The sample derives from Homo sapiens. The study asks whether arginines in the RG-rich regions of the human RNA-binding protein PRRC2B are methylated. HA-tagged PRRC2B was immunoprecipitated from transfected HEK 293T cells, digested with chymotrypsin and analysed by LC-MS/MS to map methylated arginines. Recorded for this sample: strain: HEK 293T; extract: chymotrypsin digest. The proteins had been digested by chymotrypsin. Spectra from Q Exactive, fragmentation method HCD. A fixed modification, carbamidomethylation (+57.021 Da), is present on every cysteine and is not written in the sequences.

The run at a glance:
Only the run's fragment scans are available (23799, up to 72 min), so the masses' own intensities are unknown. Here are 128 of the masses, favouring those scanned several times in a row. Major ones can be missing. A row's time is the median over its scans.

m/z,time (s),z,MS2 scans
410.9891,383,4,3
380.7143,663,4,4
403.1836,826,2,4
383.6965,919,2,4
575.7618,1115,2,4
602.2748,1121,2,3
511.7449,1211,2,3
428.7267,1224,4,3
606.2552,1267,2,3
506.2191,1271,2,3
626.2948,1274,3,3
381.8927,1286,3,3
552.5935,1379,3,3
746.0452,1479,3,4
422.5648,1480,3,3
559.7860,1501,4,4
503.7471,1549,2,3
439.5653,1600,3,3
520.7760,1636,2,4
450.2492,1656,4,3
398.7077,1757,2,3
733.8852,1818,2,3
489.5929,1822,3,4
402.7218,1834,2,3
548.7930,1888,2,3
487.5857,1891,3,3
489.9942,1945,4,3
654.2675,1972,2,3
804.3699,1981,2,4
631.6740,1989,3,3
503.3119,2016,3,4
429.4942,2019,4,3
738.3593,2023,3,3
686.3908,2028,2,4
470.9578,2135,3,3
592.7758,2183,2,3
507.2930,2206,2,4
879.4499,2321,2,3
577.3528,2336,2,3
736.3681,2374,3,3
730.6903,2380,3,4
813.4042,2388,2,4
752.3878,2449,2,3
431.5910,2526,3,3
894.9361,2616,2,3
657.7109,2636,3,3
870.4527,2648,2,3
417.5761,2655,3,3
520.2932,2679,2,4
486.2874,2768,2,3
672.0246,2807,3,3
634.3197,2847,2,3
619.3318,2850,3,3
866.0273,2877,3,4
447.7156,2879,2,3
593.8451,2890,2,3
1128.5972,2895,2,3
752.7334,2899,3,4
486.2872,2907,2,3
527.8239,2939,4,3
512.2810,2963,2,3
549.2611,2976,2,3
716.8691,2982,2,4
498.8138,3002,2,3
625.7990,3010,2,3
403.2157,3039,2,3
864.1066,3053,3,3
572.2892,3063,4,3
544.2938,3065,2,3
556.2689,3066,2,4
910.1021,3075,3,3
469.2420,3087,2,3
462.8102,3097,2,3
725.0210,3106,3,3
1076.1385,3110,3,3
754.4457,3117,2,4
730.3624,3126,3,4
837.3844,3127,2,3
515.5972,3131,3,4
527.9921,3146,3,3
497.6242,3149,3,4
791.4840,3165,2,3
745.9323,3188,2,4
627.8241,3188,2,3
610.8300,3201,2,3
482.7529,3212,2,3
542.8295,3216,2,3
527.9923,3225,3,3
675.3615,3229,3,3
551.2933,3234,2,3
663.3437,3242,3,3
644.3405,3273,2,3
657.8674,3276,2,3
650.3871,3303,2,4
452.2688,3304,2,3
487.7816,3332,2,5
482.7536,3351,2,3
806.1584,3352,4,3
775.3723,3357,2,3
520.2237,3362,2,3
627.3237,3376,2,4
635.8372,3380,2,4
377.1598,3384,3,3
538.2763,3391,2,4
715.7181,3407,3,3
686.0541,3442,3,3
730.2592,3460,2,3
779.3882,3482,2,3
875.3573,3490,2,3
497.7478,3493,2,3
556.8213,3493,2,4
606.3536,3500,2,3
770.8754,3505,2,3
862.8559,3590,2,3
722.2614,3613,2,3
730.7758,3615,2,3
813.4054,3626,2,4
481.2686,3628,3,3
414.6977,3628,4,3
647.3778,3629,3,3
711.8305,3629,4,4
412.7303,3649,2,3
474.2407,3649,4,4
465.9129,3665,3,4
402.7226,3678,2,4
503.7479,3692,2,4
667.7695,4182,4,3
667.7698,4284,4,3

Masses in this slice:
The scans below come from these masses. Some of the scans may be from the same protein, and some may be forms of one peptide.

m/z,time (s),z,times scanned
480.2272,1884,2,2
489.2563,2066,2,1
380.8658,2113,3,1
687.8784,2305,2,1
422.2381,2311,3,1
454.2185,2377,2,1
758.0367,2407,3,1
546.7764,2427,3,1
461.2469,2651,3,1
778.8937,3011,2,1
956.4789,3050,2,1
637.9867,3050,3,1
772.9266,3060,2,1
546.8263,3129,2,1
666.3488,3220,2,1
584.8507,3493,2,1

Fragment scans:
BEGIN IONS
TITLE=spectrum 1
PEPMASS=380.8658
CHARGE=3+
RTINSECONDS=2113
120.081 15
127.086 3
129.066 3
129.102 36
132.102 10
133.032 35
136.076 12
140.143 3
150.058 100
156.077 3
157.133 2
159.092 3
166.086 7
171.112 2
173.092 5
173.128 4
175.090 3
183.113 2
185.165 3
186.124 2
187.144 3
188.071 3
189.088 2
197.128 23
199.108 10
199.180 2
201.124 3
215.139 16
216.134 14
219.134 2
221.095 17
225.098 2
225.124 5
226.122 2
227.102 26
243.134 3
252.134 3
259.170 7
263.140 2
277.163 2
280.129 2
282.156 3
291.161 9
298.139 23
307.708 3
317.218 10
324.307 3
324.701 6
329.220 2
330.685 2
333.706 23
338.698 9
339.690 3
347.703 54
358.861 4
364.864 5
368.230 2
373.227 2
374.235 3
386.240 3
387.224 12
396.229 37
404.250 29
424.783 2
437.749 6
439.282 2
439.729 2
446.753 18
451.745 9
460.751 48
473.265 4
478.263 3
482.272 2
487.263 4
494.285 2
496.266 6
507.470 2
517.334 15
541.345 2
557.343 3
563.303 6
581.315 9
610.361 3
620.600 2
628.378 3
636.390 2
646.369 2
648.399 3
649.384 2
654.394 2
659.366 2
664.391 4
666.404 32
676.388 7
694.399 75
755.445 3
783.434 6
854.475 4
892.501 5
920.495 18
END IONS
Fragment annotation: 150.058 is y1; 221.095 is y2; 225.098 is b2; 494.285 is b4; 581.315 is b5; 291.161 is b5^2+; 694.399 is b6; 347.703 is b6^2+; 396.229 is b7^2+; 920.495 is b8; 460.751 is b8^2+; 496.266 is b9^2+; 563.303 is b5-18; 282.156 is b5-18^2+; 676.388 is b6-18; 338.698 is b6-18^2+; 387.224 is b7-18^2+; 451.745 is b8-18^2+; 487.263 is b9-18^2+; 666.404 is a6; 892.501 is a8; 173.128 is IS-28 internal; 183.113 is IS-18 internal; 199.108 is PE-28 internal; 201.124 is IS internal; 227.102 is PE internal; 280.129 is PEA-18 internal; 298.139 is PEA internal
Match: HSRISLPEAM
Posterior probability: 0.99
Source protein: Pre-rRNA-processing protein TSR1 homolog (TSR1, Q2NL82)

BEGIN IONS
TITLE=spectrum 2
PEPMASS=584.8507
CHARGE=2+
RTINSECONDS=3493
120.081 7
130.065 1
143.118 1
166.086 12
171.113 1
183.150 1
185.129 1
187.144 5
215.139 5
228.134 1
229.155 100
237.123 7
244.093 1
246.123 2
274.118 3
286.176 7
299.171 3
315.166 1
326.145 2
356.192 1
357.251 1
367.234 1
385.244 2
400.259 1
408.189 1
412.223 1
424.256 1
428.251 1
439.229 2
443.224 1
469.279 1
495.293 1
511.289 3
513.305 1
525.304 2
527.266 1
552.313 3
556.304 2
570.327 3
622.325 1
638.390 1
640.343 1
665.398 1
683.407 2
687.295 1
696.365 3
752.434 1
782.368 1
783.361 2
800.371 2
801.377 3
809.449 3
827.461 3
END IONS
Fragment annotation: 229.155 is y2; 215.139 is b2; 286.176 is b3; 385.244 is b4; 513.305 is b5; 570.327 is b6; 683.407 is b7; 827.461 is b9; 638.390 is y7-18; 367.234 is b4-18; 495.293 is b5-18; 552.313 is b6-18; 665.398 is b7-18; 752.434 is b8-18; 809.449 is b9-18; 187.144 is a2; 357.251 is a4; 143.118 is AV-28 internal; 171.113 is AV internal; 185.129 is LA internal; 228.134 is VQ internal; 299.171 is AVQ internal; 315.166 is GISG internal; 356.192 is AVQG internal
Match: TLAVQGISGLPL
Posterior probability: 0.99
Source protein: Pre-rRNA-processing protein TSR1 homolog (TSR1, Q2NL82)

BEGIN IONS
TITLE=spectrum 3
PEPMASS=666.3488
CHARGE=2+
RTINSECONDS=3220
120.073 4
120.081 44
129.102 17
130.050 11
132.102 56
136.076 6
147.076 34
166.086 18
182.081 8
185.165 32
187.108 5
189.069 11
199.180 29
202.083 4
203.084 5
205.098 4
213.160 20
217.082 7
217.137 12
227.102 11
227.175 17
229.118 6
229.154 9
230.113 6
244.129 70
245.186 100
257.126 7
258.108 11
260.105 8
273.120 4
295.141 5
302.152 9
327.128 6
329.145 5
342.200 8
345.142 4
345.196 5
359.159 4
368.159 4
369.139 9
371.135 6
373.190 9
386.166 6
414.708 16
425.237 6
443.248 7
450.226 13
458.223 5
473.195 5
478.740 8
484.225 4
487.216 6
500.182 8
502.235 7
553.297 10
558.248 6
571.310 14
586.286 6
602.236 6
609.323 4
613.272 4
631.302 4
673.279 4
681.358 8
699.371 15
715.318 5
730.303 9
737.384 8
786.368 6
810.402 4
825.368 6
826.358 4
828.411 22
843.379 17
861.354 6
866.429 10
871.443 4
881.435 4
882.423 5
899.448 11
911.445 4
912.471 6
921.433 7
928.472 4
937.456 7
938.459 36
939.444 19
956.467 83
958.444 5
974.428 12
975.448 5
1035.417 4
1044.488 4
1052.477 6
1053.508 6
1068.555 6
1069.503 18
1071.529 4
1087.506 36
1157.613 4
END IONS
Fragment annotation: 132.102 is y1; 245.186 is y2; 227.175 is b2; 342.200 is b3; 443.248 is b4; 571.310 is b5; 699.371 is b6; 828.411 is b7; 899.448 is b8; 956.467 is b9; 1087.506 is b10; 871.443 is y8-18; 425.237 is b4-18; 553.297 is b5-18; 681.358 is b6-18; 810.402 is b7-18; 881.435 is b8-18; 882.423 is b8-17; 938.459 is b9-18; 939.444 is b9-17; 1069.503 is b10-18; 199.180 is a2; 928.472 is a9; 189.069 is GM internal; 217.082 is DT internal; 229.118 is LD internal; 230.113 is TQ internal; 257.126 is QQ internal; 258.108 is QE internal; 260.105 is AGM internal; 302.152 is GML internal; 327.128 is DTQ-18 internal; 329.145 is QEA internal; 345.142 is DTQ internal; 368.159 is QQE-18 internal; 373.190 is AGML internal; 386.166 is QQE internal; 458.223 is LDTQ internal; 473.195 is DTQQ internal; 487.216 is TQQE internal
Match: LLDTQQEAGMLL
Posterior probability: 0.99
Source protein: Pre-rRNA-processing protein TSR1 homolog (TSR1, Q2NL82)

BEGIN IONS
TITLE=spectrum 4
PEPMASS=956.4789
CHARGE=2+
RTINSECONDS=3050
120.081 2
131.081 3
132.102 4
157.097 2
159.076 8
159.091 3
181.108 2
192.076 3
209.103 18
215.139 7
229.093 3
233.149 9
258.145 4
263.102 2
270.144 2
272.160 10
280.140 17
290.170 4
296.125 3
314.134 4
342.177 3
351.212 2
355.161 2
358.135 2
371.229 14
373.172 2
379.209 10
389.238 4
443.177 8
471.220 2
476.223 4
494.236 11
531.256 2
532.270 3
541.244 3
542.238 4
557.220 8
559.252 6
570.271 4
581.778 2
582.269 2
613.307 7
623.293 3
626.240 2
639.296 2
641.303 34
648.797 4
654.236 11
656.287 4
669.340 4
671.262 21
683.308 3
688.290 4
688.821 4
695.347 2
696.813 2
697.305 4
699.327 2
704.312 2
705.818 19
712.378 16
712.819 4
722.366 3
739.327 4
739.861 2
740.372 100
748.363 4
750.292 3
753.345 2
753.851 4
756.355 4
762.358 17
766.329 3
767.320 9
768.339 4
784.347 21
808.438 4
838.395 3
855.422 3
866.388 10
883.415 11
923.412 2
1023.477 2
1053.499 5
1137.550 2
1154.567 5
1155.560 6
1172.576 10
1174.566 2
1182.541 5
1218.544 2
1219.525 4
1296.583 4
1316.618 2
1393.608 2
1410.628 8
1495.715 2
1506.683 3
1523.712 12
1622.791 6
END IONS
Fragment annotation: 132.102 is y1; 233.149 is y2; 290.170 is y3; 389.238 is y4; 1172.576 is y11; 209.103 is b2; 280.140 is b3; 379.209 is b4; 494.236 is b5; 641.303 is b6; 740.372 is b7; 1053.499 is b10; 1182.541 is b11; 1296.583 is b12; 648.797 is b12^2+; 1410.628 is b13; 705.818 is b13^2+; 1523.712 is b14; 762.358 is b14^2+; 1622.791 is b15; 215.139 is y2-18; 272.160 is y3-18; 371.229 is y4-18; 1154.567 is y11-18; 1155.560 is y11-17; 476.223 is b5-18; 623.293 is b6-18; 722.366 is b7-18; 1393.608 is b13-17; 696.813 is b13-18^2+; 697.305 is b13-17^2+; 1506.683 is b14-17; 753.851 is b14-17^2+; 181.108 is a2; 351.212 is a4; 613.307 is a6; 712.378 is a7; 1495.715 is a14; 131.081 is GT-28 internal; 157.097 is VG internal; 159.076 is GT internal; 229.093 is NN internal; 258.145 is VGT internal; 263.102 is DF internal; 296.125 is PSE-18 internal; 314.134 is PSE internal; 342.177 is NNL internal; 358.135 is ENN internal; 443.177 is PSEE internal; 471.220 is ENNL internal; 557.220 is PSEEN internal; 671.262 is PSEENN internal; 120.081 is imm(F)
Match: AHAVDFVPSEENNLVGTL
Posterior probability: 0.99
Source protein: Pre-rRNA-processing protein TSR1 homolog (TSR1, Q2NL82)

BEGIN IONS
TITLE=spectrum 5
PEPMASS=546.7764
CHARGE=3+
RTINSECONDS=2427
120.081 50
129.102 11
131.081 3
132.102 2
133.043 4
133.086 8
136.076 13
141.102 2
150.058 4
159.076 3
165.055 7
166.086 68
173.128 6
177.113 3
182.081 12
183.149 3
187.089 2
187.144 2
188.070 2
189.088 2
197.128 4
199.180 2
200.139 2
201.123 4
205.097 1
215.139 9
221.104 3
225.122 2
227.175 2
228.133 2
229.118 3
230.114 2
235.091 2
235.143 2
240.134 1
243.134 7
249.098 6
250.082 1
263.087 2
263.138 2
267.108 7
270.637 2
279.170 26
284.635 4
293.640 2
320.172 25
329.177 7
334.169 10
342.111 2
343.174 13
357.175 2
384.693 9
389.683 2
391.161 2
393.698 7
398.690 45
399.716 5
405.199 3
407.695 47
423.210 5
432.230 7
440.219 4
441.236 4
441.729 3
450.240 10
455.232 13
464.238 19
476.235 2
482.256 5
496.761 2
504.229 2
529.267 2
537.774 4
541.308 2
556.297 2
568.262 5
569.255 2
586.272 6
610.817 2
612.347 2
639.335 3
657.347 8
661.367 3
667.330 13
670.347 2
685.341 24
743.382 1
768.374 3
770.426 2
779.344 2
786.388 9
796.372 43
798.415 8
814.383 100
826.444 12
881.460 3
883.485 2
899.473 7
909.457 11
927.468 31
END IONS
Fragment annotation: none
Match: no confident match

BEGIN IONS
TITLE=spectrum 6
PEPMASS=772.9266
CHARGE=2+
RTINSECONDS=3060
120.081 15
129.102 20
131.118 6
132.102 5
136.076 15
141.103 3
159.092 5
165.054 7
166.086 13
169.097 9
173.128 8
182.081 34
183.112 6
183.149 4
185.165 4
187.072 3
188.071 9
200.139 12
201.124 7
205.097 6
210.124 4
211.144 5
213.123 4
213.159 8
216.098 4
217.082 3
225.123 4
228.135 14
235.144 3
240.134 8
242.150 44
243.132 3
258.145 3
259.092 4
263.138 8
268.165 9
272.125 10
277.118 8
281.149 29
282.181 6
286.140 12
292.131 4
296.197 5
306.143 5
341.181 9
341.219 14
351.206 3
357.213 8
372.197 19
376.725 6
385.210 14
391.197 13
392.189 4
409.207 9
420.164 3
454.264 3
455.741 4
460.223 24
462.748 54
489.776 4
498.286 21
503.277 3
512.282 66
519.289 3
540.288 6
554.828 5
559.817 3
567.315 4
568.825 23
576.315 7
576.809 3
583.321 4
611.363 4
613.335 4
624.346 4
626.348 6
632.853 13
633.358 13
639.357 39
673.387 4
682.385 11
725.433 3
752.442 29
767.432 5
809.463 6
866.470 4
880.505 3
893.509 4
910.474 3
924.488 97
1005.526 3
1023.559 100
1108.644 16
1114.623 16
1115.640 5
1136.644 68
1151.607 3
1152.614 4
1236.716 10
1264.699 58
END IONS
Fragment annotation: 182.081 is y1; 281.149 is y2; 409.207 is y3; 216.098 is b2; 372.197 is b3; 540.288 is b5; 639.357 is b6; 752.442 is b7; 376.725 is b7^2+; 809.463 is b8; 924.488 is b9; 462.748 is b9^2+; 1023.559 is b10; 512.282 is b10^2+; 1136.644 is b11; 568.825 is b11^2+; 1264.699 is b12; 632.853 is b12^2+; 682.385 is b13^2+; 263.138 is y2-18; 391.197 is y3-18; 503.277 is b10-18^2+; 559.817 is b11-18^2+; 624.346 is b12-17^2+; 673.387 is b13-18^2+; 611.363 is a6; 1108.644 is a11; 141.103 is PA-28 internal; 169.097 is PA internal; 185.165 is VI-28 internal; 200.139 is QV-28 internal; 213.159 is VI internal; 228.135 is QV internal; 242.150 is LQ internal; 268.165 is PAV internal; 272.125 is GDV internal; 286.140 is IGD internal; 341.219 is VLQ internal; 385.210 is VIGD internal; 136.076 is imm(Y); 633.358 is b12^2+ isotope
Match: SQRPAVIGDVLQVY
Posterior probability: 0.99
Source protein: ATP-dependent RNA helicase DDX50 (DDX50, Q9BQ39)

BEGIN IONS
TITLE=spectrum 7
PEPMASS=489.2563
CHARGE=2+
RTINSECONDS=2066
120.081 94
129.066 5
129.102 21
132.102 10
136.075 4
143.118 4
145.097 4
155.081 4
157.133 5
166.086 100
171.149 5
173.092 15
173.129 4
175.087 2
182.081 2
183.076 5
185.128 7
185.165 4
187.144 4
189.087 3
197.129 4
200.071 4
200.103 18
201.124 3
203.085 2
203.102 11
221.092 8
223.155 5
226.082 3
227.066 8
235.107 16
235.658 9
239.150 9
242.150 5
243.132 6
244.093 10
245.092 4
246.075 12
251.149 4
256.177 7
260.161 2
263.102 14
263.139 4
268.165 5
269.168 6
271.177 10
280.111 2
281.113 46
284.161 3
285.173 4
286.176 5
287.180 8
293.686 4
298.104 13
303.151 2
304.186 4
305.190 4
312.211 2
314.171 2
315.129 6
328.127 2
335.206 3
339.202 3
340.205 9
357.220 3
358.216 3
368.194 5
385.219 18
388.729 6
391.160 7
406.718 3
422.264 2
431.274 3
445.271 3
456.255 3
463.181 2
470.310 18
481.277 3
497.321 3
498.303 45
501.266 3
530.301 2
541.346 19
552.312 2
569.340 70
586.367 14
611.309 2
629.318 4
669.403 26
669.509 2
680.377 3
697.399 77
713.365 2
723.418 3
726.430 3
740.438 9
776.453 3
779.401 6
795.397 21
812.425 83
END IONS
Fragment annotation: 166.086 is y1; 281.113 is y2; 256.177 is b2; 385.219 is b3; 498.303 is b4; 569.340 is b5; 285.173 is b5^2+; 697.399 is b6; 812.425 is b7; 406.718 is b7^2+; 263.102 is y2-18; 391.160 is y3-18; 463.181 is y4-17; 239.150 is b2-17; 368.194 is b3-17; 481.277 is b4-17; 552.312 is b5-17; 680.377 is b6-17; 795.397 is b7-17; 357.220 is a3; 470.310 is a4; 541.346 is a5; 669.403 is a6; 157.133 is IA-28 internal; 185.128 is IA internal; 200.103 is AQ internal; 243.132 is EI internal; 244.093 is QD internal; 314.171 is EIA internal; 315.129 is AQD internal; 120.081 is imm(F)
Match: VREIAQDF
Posterior probability: 0.99
Source protein: Histone H3.3 (H3-3A, P84243) (or a close relative)

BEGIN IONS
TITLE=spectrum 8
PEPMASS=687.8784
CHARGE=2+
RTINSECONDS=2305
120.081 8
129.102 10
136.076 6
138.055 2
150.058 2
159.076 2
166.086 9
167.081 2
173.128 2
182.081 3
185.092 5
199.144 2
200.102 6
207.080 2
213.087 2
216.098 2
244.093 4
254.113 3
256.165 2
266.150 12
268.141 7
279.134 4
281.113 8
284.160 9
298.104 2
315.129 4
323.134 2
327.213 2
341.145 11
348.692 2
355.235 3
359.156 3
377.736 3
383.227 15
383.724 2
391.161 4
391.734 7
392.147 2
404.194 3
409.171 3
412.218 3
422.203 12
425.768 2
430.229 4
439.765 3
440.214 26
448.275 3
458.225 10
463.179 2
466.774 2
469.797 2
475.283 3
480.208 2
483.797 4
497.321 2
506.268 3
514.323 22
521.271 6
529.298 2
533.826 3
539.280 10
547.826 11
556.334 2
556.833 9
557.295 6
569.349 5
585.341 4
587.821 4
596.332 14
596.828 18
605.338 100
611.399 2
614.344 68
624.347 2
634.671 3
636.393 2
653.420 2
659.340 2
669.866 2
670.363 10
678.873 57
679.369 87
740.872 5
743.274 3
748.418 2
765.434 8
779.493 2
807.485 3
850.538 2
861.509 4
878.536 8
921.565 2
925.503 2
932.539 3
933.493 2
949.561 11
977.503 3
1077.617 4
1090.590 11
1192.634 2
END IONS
Against scan 7, the neutral mass is about 397.24 Da heavier. Recurring here: scan 7's y1 and y2. Moved by the same mass, divided by the ion's charge: that scan's b2 to 653.420 (b5 here), b5^2+ to 483.797 (b8^2+ here), b7^2+ to 605.338 (b10^2+ here).
Fragment annotation: 166.086 is y1; 281.113 is y2; 409.171 is y3; 480.208 is y4; 977.503 is y8; 1090.590 is y9; 497.321 is b4; 653.420 is b5; 327.213 is b5^2+; 391.734 is b6^2+; 448.275 is b7^2+; 483.797 is b8^2+; 547.826 is b9^2+; 605.338 is b10^2+; 391.161 is y3-18; 392.147 is y3-17; 463.179 is y4-17; 268.141 is b2-17; 636.393 is b5-17; 765.434 is b6-17; 383.227 is b6-17^2+; 439.765 is b7-17^2+; 949.561 is b8-17; 475.283 is b8-17^2+; 1077.617 is b9-17; 1192.634 is b10-17; 596.332 is b10-18^2+; 596.828 is b10-17^2+; 678.873 is precursor-18^2+; 679.369 is precursor-17^2+; 200.102 is AQ internal; 216.098 is QD-28 internal; 244.093 is QD internal; 315.129 is AQD internal; 120.081 is imm(F)
Match: QRLVREIAQDF
Posterior probability: 0.99
Source protein: Histone H3.3 (H3-3A, P84243) (or a close relative)

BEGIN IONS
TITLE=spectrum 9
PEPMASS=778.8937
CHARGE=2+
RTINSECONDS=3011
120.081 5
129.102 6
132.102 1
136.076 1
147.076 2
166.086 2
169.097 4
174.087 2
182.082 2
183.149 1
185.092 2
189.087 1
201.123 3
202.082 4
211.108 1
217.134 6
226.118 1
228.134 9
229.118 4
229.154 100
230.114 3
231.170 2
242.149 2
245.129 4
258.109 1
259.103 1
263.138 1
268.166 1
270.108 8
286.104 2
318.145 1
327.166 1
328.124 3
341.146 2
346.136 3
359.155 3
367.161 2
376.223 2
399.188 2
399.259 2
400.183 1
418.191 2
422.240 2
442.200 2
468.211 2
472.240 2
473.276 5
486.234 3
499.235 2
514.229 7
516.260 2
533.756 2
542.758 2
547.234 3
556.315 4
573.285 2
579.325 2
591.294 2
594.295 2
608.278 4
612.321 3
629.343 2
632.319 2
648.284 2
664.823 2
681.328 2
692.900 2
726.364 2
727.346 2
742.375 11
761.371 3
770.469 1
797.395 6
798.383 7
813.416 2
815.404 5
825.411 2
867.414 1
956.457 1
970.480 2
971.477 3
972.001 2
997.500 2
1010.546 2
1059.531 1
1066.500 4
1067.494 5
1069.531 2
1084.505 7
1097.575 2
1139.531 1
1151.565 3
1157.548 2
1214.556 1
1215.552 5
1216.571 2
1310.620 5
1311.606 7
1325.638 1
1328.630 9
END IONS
Fragment annotation: 132.102 is y1; 229.154 is y2; 376.223 is y3; 473.276 is y4; 742.375 is y7; 813.416 is y8; 516.260 is b4; 629.343 is b5; 815.404 is b7; 1084.505 is b10; 542.758 is b10^2+; 1328.630 is b12; 664.823 is b12^2+; 1151.565 is y11-18; 499.235 is b4-17; 612.321 is b5-17; 726.364 is b6-18; 727.346 is b6-17; 797.395 is b7-18; 798.383 is b7-17; 1066.500 is b10-18; 1067.494 is b10-17; 533.756 is b10-18^2+; 1310.620 is b12-18; 1311.606 is b12-17; 169.097 is AP internal; 201.123 is ID-28 internal; 217.134 is PF-28 internal; 226.118 is APG internal; 229.118 is ID internal; 242.149 is QI internal; 245.129 is PF internal; 270.108 is PGD internal; 341.146 is DAPG internal; 367.161 is PGDP internal; 514.229 is PGDPF internal; 120.081 is imm(F)
Match: QMKQIDAPGDPFPL
Posterior probability: 0.99
Source protein: Pre-rRNA-processing protein TSR1 homolog (TSR1, Q2NL82)

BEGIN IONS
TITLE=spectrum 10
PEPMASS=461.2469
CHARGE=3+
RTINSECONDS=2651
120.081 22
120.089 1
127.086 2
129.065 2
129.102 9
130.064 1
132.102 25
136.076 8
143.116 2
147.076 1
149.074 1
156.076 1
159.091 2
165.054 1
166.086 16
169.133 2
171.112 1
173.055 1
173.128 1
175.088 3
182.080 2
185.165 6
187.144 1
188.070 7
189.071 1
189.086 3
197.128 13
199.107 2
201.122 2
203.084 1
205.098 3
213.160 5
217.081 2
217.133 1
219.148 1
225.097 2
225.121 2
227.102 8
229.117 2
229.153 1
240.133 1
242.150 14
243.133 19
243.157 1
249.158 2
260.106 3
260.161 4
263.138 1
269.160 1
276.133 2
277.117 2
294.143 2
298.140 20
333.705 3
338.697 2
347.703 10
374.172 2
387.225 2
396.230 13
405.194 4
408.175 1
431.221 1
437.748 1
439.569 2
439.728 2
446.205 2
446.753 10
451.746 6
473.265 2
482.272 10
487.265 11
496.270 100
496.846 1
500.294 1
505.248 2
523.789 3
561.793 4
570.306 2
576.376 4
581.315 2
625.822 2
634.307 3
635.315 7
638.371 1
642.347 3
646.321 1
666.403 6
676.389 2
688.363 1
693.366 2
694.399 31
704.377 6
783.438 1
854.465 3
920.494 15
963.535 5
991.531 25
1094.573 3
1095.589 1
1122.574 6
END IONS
Relative to scan 1, this peptide measures about 241.14 Da heavier. The peaks in common include that scan's b2, b5, b6, b6^2+, b7^2+, b8 and b9^2+.
Fragment annotation: 132.102 is y1; 260.161 is y2; 225.097 is b2; 581.315 is b5; 694.399 is b6; 347.703 is b6^2+; 396.230 is b7^2+; 920.494 is b8; 991.531 is b9; 496.270 is b9^2+; 1122.574 is b10; 561.793 is b10^2+; 625.822 is b11^2+; 242.150 is y2-18; 243.133 is y2-17; 374.172 is y3-17; 676.389 is b6-18; 338.697 is b6-18^2+; 387.225 is b7-18^2+; 451.746 is b8-18^2+; 487.265 is b9-18^2+; 666.403 is a6; 963.535 is a9; 1094.573 is a10; 173.128 is IS-28 internal; 175.088 is AM-28 internal; 199.107 is PE-28 internal; 201.122 is IS internal; 203.084 is AM internal; 227.102 is PE internal; 260.106 is MQ internal; 298.140 is PEA internal
Match: HSRISLPEAMQL
Posterior probability: 0.99
Source protein: Pre-rRNA-processing protein TSR1 homolog (TSR1, Q2NL82)

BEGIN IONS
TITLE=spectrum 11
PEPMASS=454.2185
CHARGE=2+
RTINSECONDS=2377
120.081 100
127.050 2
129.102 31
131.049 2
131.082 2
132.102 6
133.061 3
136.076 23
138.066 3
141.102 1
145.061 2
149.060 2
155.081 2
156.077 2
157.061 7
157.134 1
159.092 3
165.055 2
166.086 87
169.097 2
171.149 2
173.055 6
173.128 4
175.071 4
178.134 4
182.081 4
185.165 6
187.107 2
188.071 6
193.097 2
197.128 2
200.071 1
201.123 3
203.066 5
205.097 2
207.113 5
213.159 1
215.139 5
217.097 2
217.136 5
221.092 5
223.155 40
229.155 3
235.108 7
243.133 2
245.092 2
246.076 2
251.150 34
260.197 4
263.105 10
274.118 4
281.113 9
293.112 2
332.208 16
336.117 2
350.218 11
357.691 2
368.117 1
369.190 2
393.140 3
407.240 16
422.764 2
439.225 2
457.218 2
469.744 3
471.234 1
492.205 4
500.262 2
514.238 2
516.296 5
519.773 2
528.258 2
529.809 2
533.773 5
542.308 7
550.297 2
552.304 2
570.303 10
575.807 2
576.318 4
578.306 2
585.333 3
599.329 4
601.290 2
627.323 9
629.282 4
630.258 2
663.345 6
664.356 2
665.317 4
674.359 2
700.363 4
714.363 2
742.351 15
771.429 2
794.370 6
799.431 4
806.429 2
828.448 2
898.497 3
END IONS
Fragment annotation: 166.086 is y1; 281.113 is y2; 251.150 is b2; 350.218 is b3; 407.240 is b4; 570.303 is b5; 627.323 is b6; 742.351 is b7; 263.105 is y2-18; 332.208 is b3-18; 223.155 is a2; 542.308 is a5; 599.329 is a6; 145.061 is GD-28 internal; 173.055 is GD internal; 185.165 is IV-28 internal; 193.097 is GY-28 internal; 213.159 is IV internal; 221.092 is GY internal; 336.117 is YGD internal; 393.140 is GYGD internal; 120.081 is imm(F); 136.076 is imm(Y)
Match: HIVGYGDF
Posterior probability: 0.99
Source protein: Pre-rRNA-processing protein TSR1 homolog (TSR1, Q2NL82)

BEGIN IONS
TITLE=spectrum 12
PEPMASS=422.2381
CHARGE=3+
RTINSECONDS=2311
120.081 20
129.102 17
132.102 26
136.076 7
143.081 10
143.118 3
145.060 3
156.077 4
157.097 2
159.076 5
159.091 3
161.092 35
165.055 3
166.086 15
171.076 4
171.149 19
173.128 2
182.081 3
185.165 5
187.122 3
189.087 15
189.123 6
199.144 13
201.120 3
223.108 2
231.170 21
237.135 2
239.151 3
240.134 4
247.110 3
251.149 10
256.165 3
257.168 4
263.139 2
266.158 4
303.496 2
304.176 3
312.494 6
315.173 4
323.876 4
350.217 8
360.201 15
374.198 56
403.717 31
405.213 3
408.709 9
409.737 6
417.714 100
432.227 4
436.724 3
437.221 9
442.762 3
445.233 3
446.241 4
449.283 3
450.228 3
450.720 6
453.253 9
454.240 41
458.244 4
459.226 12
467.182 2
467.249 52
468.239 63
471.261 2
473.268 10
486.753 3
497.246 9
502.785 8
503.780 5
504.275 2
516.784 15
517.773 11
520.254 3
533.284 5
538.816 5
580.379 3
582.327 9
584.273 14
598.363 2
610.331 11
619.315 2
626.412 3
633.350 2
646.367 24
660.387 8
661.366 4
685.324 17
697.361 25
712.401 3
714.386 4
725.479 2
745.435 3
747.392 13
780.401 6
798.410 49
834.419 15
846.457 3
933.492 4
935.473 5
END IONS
Fragment annotation: 132.102 is y1; 231.170 is y2; 580.379 is y5; 538.816 is y10^2+; 582.327 is y11^2+; 189.087 is b2; 685.324 is b7; 798.410 is b8; 935.473 is b9; 468.239 is b9^2+; 517.773 is b10^2+; 171.076 is b2-18; 780.401 is b8-18; 161.092 is a2; 350.217 is LHV internal; 520.254 is PGDLH internal; 619.315 is PGDLHV internal
Match: TSARPGDLHVVL
Posterior probability: 0.99
Source protein: Pre-rRNA-processing protein TSR1 homolog (TSR1, Q2NL82)

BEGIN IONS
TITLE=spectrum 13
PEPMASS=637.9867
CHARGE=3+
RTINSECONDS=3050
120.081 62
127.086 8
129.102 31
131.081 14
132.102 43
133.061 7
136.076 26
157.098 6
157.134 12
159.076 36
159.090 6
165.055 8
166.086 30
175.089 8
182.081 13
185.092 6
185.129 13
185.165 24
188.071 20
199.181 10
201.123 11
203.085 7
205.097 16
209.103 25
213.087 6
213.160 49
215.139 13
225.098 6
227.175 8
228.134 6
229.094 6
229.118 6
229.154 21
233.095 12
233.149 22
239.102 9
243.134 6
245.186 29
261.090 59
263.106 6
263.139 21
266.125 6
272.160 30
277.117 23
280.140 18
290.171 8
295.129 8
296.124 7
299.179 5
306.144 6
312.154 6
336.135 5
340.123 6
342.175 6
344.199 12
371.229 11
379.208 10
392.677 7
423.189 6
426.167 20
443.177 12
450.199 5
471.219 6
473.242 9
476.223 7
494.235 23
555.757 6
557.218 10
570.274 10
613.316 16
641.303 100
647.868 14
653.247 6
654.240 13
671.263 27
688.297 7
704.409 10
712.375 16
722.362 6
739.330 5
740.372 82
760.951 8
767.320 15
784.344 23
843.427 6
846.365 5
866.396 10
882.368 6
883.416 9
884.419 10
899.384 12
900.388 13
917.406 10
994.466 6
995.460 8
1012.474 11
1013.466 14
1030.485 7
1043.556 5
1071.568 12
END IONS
Same neutral mass as scan 4, in a different charge state and at about the same time. Recurring here: that scan's b3, b4, b5, b6, b7, y1, y2 and y3.
Fragment annotation: 132.102 is y1; 233.149 is y2; 290.171 is y3; 209.103 is b2; 280.140 is b3; 379.208 is b4; 494.235 is b5; 641.303 is b6; 740.372 is b7; 215.139 is y2-18; 272.160 is y3-18; 371.229 is y4-18; 476.223 is b5-18; 722.362 is b7-18; 712.375 is a7; 342.175 is NNL internal; 344.199 is FVP internal; 443.177 is PSEE internal; 471.219 is ENNL internal; 557.218 is PSEEN internal; 671.263 is PSEENN internal; 120.081 is imm(F)
Match: AHAVDFVPSEENNLVGTL
Posterior probability: 0.99
Source protein: Pre-rRNA-processing protein TSR1 homolog (TSR1, Q2NL82)

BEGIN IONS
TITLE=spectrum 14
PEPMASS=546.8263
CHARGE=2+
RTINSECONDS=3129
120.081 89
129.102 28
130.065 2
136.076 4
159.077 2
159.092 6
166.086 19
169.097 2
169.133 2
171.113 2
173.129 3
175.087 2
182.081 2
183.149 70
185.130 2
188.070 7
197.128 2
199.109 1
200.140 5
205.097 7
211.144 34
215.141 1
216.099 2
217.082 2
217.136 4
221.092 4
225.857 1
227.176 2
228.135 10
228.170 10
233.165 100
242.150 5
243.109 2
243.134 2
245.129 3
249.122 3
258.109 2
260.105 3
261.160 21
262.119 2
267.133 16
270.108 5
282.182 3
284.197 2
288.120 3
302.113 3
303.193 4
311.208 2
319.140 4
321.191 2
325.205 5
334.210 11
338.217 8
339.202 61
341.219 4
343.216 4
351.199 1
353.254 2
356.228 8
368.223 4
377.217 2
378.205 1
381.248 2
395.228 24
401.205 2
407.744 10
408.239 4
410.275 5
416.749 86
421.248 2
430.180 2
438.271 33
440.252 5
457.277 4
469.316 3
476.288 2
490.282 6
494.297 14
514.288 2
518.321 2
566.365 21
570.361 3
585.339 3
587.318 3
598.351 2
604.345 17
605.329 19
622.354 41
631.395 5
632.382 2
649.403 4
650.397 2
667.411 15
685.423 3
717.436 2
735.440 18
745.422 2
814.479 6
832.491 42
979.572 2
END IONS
Fragment annotation: 166.086 is y1; 267.133 is y2; 395.228 is y3; 494.297 is y4; 622.354 is y5; 735.440 is y6; 368.223 is y6^2+; 832.491 is y7; 416.749 is y7^2+; 490.282 is y8^2+; 261.160 is b2; 249.122 is y2-18; 377.217 is y3-18; 378.205 is y3-17; 476.288 is y4-18; 604.345 is y5-18; 605.329 is y5-17; 814.479 is y7-18; 407.744 is y7-18^2+; 408.239 is y7-17^2+; 233.165 is a2; 183.149 is PI-28 internal; 200.140 is QV-28 internal; 211.144 is PI internal; 228.135 is QV internal; 228.170 is VK internal; 242.150 is IQ internal; 245.129 is FP internal; 339.202 is PIQ internal; 341.219 is IQV internal; 356.228 is QVK internal; 438.271 is PIQV internal; 457.277 is QVKT internal; 469.316 is IQVK internal; 566.365 is PIQVK internal; 667.411 is PIQVKT internal; 120.081 is imm(F)
Match: LFPIQVKTF
Posterior probability: 0.99
Source protein: ATP-dependent RNA helicase DDX50 (DDX50, Q9BQ39)

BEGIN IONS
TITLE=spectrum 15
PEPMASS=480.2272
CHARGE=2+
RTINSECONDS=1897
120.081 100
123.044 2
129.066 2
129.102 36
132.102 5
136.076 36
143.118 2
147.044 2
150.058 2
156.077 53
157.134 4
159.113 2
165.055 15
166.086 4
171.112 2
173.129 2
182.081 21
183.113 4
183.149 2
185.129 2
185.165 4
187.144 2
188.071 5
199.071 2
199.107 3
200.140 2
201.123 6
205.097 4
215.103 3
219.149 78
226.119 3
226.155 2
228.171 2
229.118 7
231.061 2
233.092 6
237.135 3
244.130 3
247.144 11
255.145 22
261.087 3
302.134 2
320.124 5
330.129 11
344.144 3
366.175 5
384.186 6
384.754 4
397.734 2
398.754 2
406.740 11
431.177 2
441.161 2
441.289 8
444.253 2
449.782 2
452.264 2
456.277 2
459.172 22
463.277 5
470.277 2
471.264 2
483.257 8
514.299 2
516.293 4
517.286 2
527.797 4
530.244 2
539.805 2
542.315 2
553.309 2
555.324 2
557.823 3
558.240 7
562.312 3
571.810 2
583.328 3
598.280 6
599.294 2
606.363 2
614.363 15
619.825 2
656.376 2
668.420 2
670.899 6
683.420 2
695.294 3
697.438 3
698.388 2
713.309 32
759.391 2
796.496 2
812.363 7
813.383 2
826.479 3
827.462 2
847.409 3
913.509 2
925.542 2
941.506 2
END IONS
Fragment annotation: 156.077 is y1; 255.145 is y2; 384.186 is y3; 483.257 is y4; 598.280 is y5; 713.309 is y6; 247.144 is b2; 237.135 is y2-18; 366.175 is y3-18; 695.294 is y6-18; 219.149 is a2; 201.123 is VE-28 internal; 215.103 is VD internal; 229.118 is VE internal; 231.061 is DD internal; 330.129 is VDD internal; 344.144 is DVE internal; 459.172 is DDVE internal; 120.081 is imm(F)
Match: FVDDVEVH
Posterior probability: 0.99

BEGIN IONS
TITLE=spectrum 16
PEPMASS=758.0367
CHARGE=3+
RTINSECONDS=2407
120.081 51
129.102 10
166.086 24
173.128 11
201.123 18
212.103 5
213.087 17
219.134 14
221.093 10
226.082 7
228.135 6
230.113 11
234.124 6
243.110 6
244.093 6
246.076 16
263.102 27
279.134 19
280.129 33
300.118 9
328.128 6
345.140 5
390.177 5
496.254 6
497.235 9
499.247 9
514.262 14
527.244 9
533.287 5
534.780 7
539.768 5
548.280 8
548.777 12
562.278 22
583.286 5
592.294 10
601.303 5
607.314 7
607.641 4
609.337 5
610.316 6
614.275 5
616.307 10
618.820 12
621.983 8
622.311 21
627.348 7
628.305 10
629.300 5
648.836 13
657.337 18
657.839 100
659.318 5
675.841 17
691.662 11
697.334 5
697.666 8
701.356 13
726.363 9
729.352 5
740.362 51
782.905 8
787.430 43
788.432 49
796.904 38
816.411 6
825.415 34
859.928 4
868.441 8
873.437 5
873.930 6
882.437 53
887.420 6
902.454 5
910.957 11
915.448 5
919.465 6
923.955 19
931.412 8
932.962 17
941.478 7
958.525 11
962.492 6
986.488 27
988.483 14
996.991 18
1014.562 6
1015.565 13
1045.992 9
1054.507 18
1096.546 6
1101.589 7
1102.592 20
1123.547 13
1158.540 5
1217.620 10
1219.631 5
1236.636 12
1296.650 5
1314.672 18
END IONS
Fragment annotation: 166.086 is y1; 280.129 is y2; 628.305 is b5; 729.352 is b6; 887.420 is b8; 986.488 is b9; 1123.547 is b10; 562.278 is b10^2+; 1236.636 is b11; 618.820 is b11^2+; 675.841 is b12^2+; 740.362 is b13^2+; 796.904 is b14^2+; 825.415 is b15^2+; 882.437 is b16^2+; 932.962 is b17^2+; 996.991 is b18^2+; 263.102 is y2-17; 390.177 is y3-18; 496.254 is b4-17; 816.411 is b15-18^2+; 873.437 is b16-18^2+; 873.930 is b16-17^2+; 923.955 is b17-18^2+; 988.483 is b18-17^2+; 701.356 is a6; 120.081 is imm(F)
Match: LQDRDTGTVHLNELGNTQNF
Posterior probability: 0.99
Source protein: Pre-rRNA-processing protein TSR1 homolog (TSR1, Q2NL82)

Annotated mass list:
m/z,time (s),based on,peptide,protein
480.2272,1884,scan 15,FVDDVEVH,-
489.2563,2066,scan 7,VREIAQDF,H3-3A (or a close relative)
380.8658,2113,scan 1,HSRISLPEAM,TSR1
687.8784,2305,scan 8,QRLVREIAQDF,H3-3A (or a close relative)
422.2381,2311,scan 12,TSARPGDLHVVL,TSR1
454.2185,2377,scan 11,HIVGYGDF,TSR1
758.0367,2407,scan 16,LQDRDTGTVHLNELGNTQNF,TSR1
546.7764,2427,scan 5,not assigned,-
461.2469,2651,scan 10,HSRISLPEAMQL,TSR1
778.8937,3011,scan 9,QMKQIDAPGDPFPL,TSR1
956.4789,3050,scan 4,AHAVDFVPSEENNLVGTL,TSR1
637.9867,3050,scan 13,AHAVDFVPSEENNLVGTL,TSR1
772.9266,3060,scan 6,SQRPAVIGDVLQVY,DDX50
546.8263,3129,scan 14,LFPIQVKTF,DDX50
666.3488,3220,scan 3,LLDTQQEAGMLL,TSR1
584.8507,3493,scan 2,TLAVQGISGLPL,TSR1

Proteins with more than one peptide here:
- Scans 1, 2, 3, 4, 9, 10, 11, 12, 13 and 16: 9 peptides of Pre-rRNA-processing protein TSR1 homolog (TSR1, Q2NL82). These scans cover residues 91-122, 136-147, 186-197, 222-233, 255-272 and 290-311 of its 804 residues.
- Scans 6 and 14: 2 peptides of ATP-dependent RNA helicase DDX50 (DDX50, Q9BQ39). These scans cover residues 160-168 and 372-385 of its 737 residues.
- Scans 7 and 8: 2 peptides of Histone H3.3 (H3-3A, P84243). These scans cover residues 69-79 of its 136 residues. Each could also come from a close relative.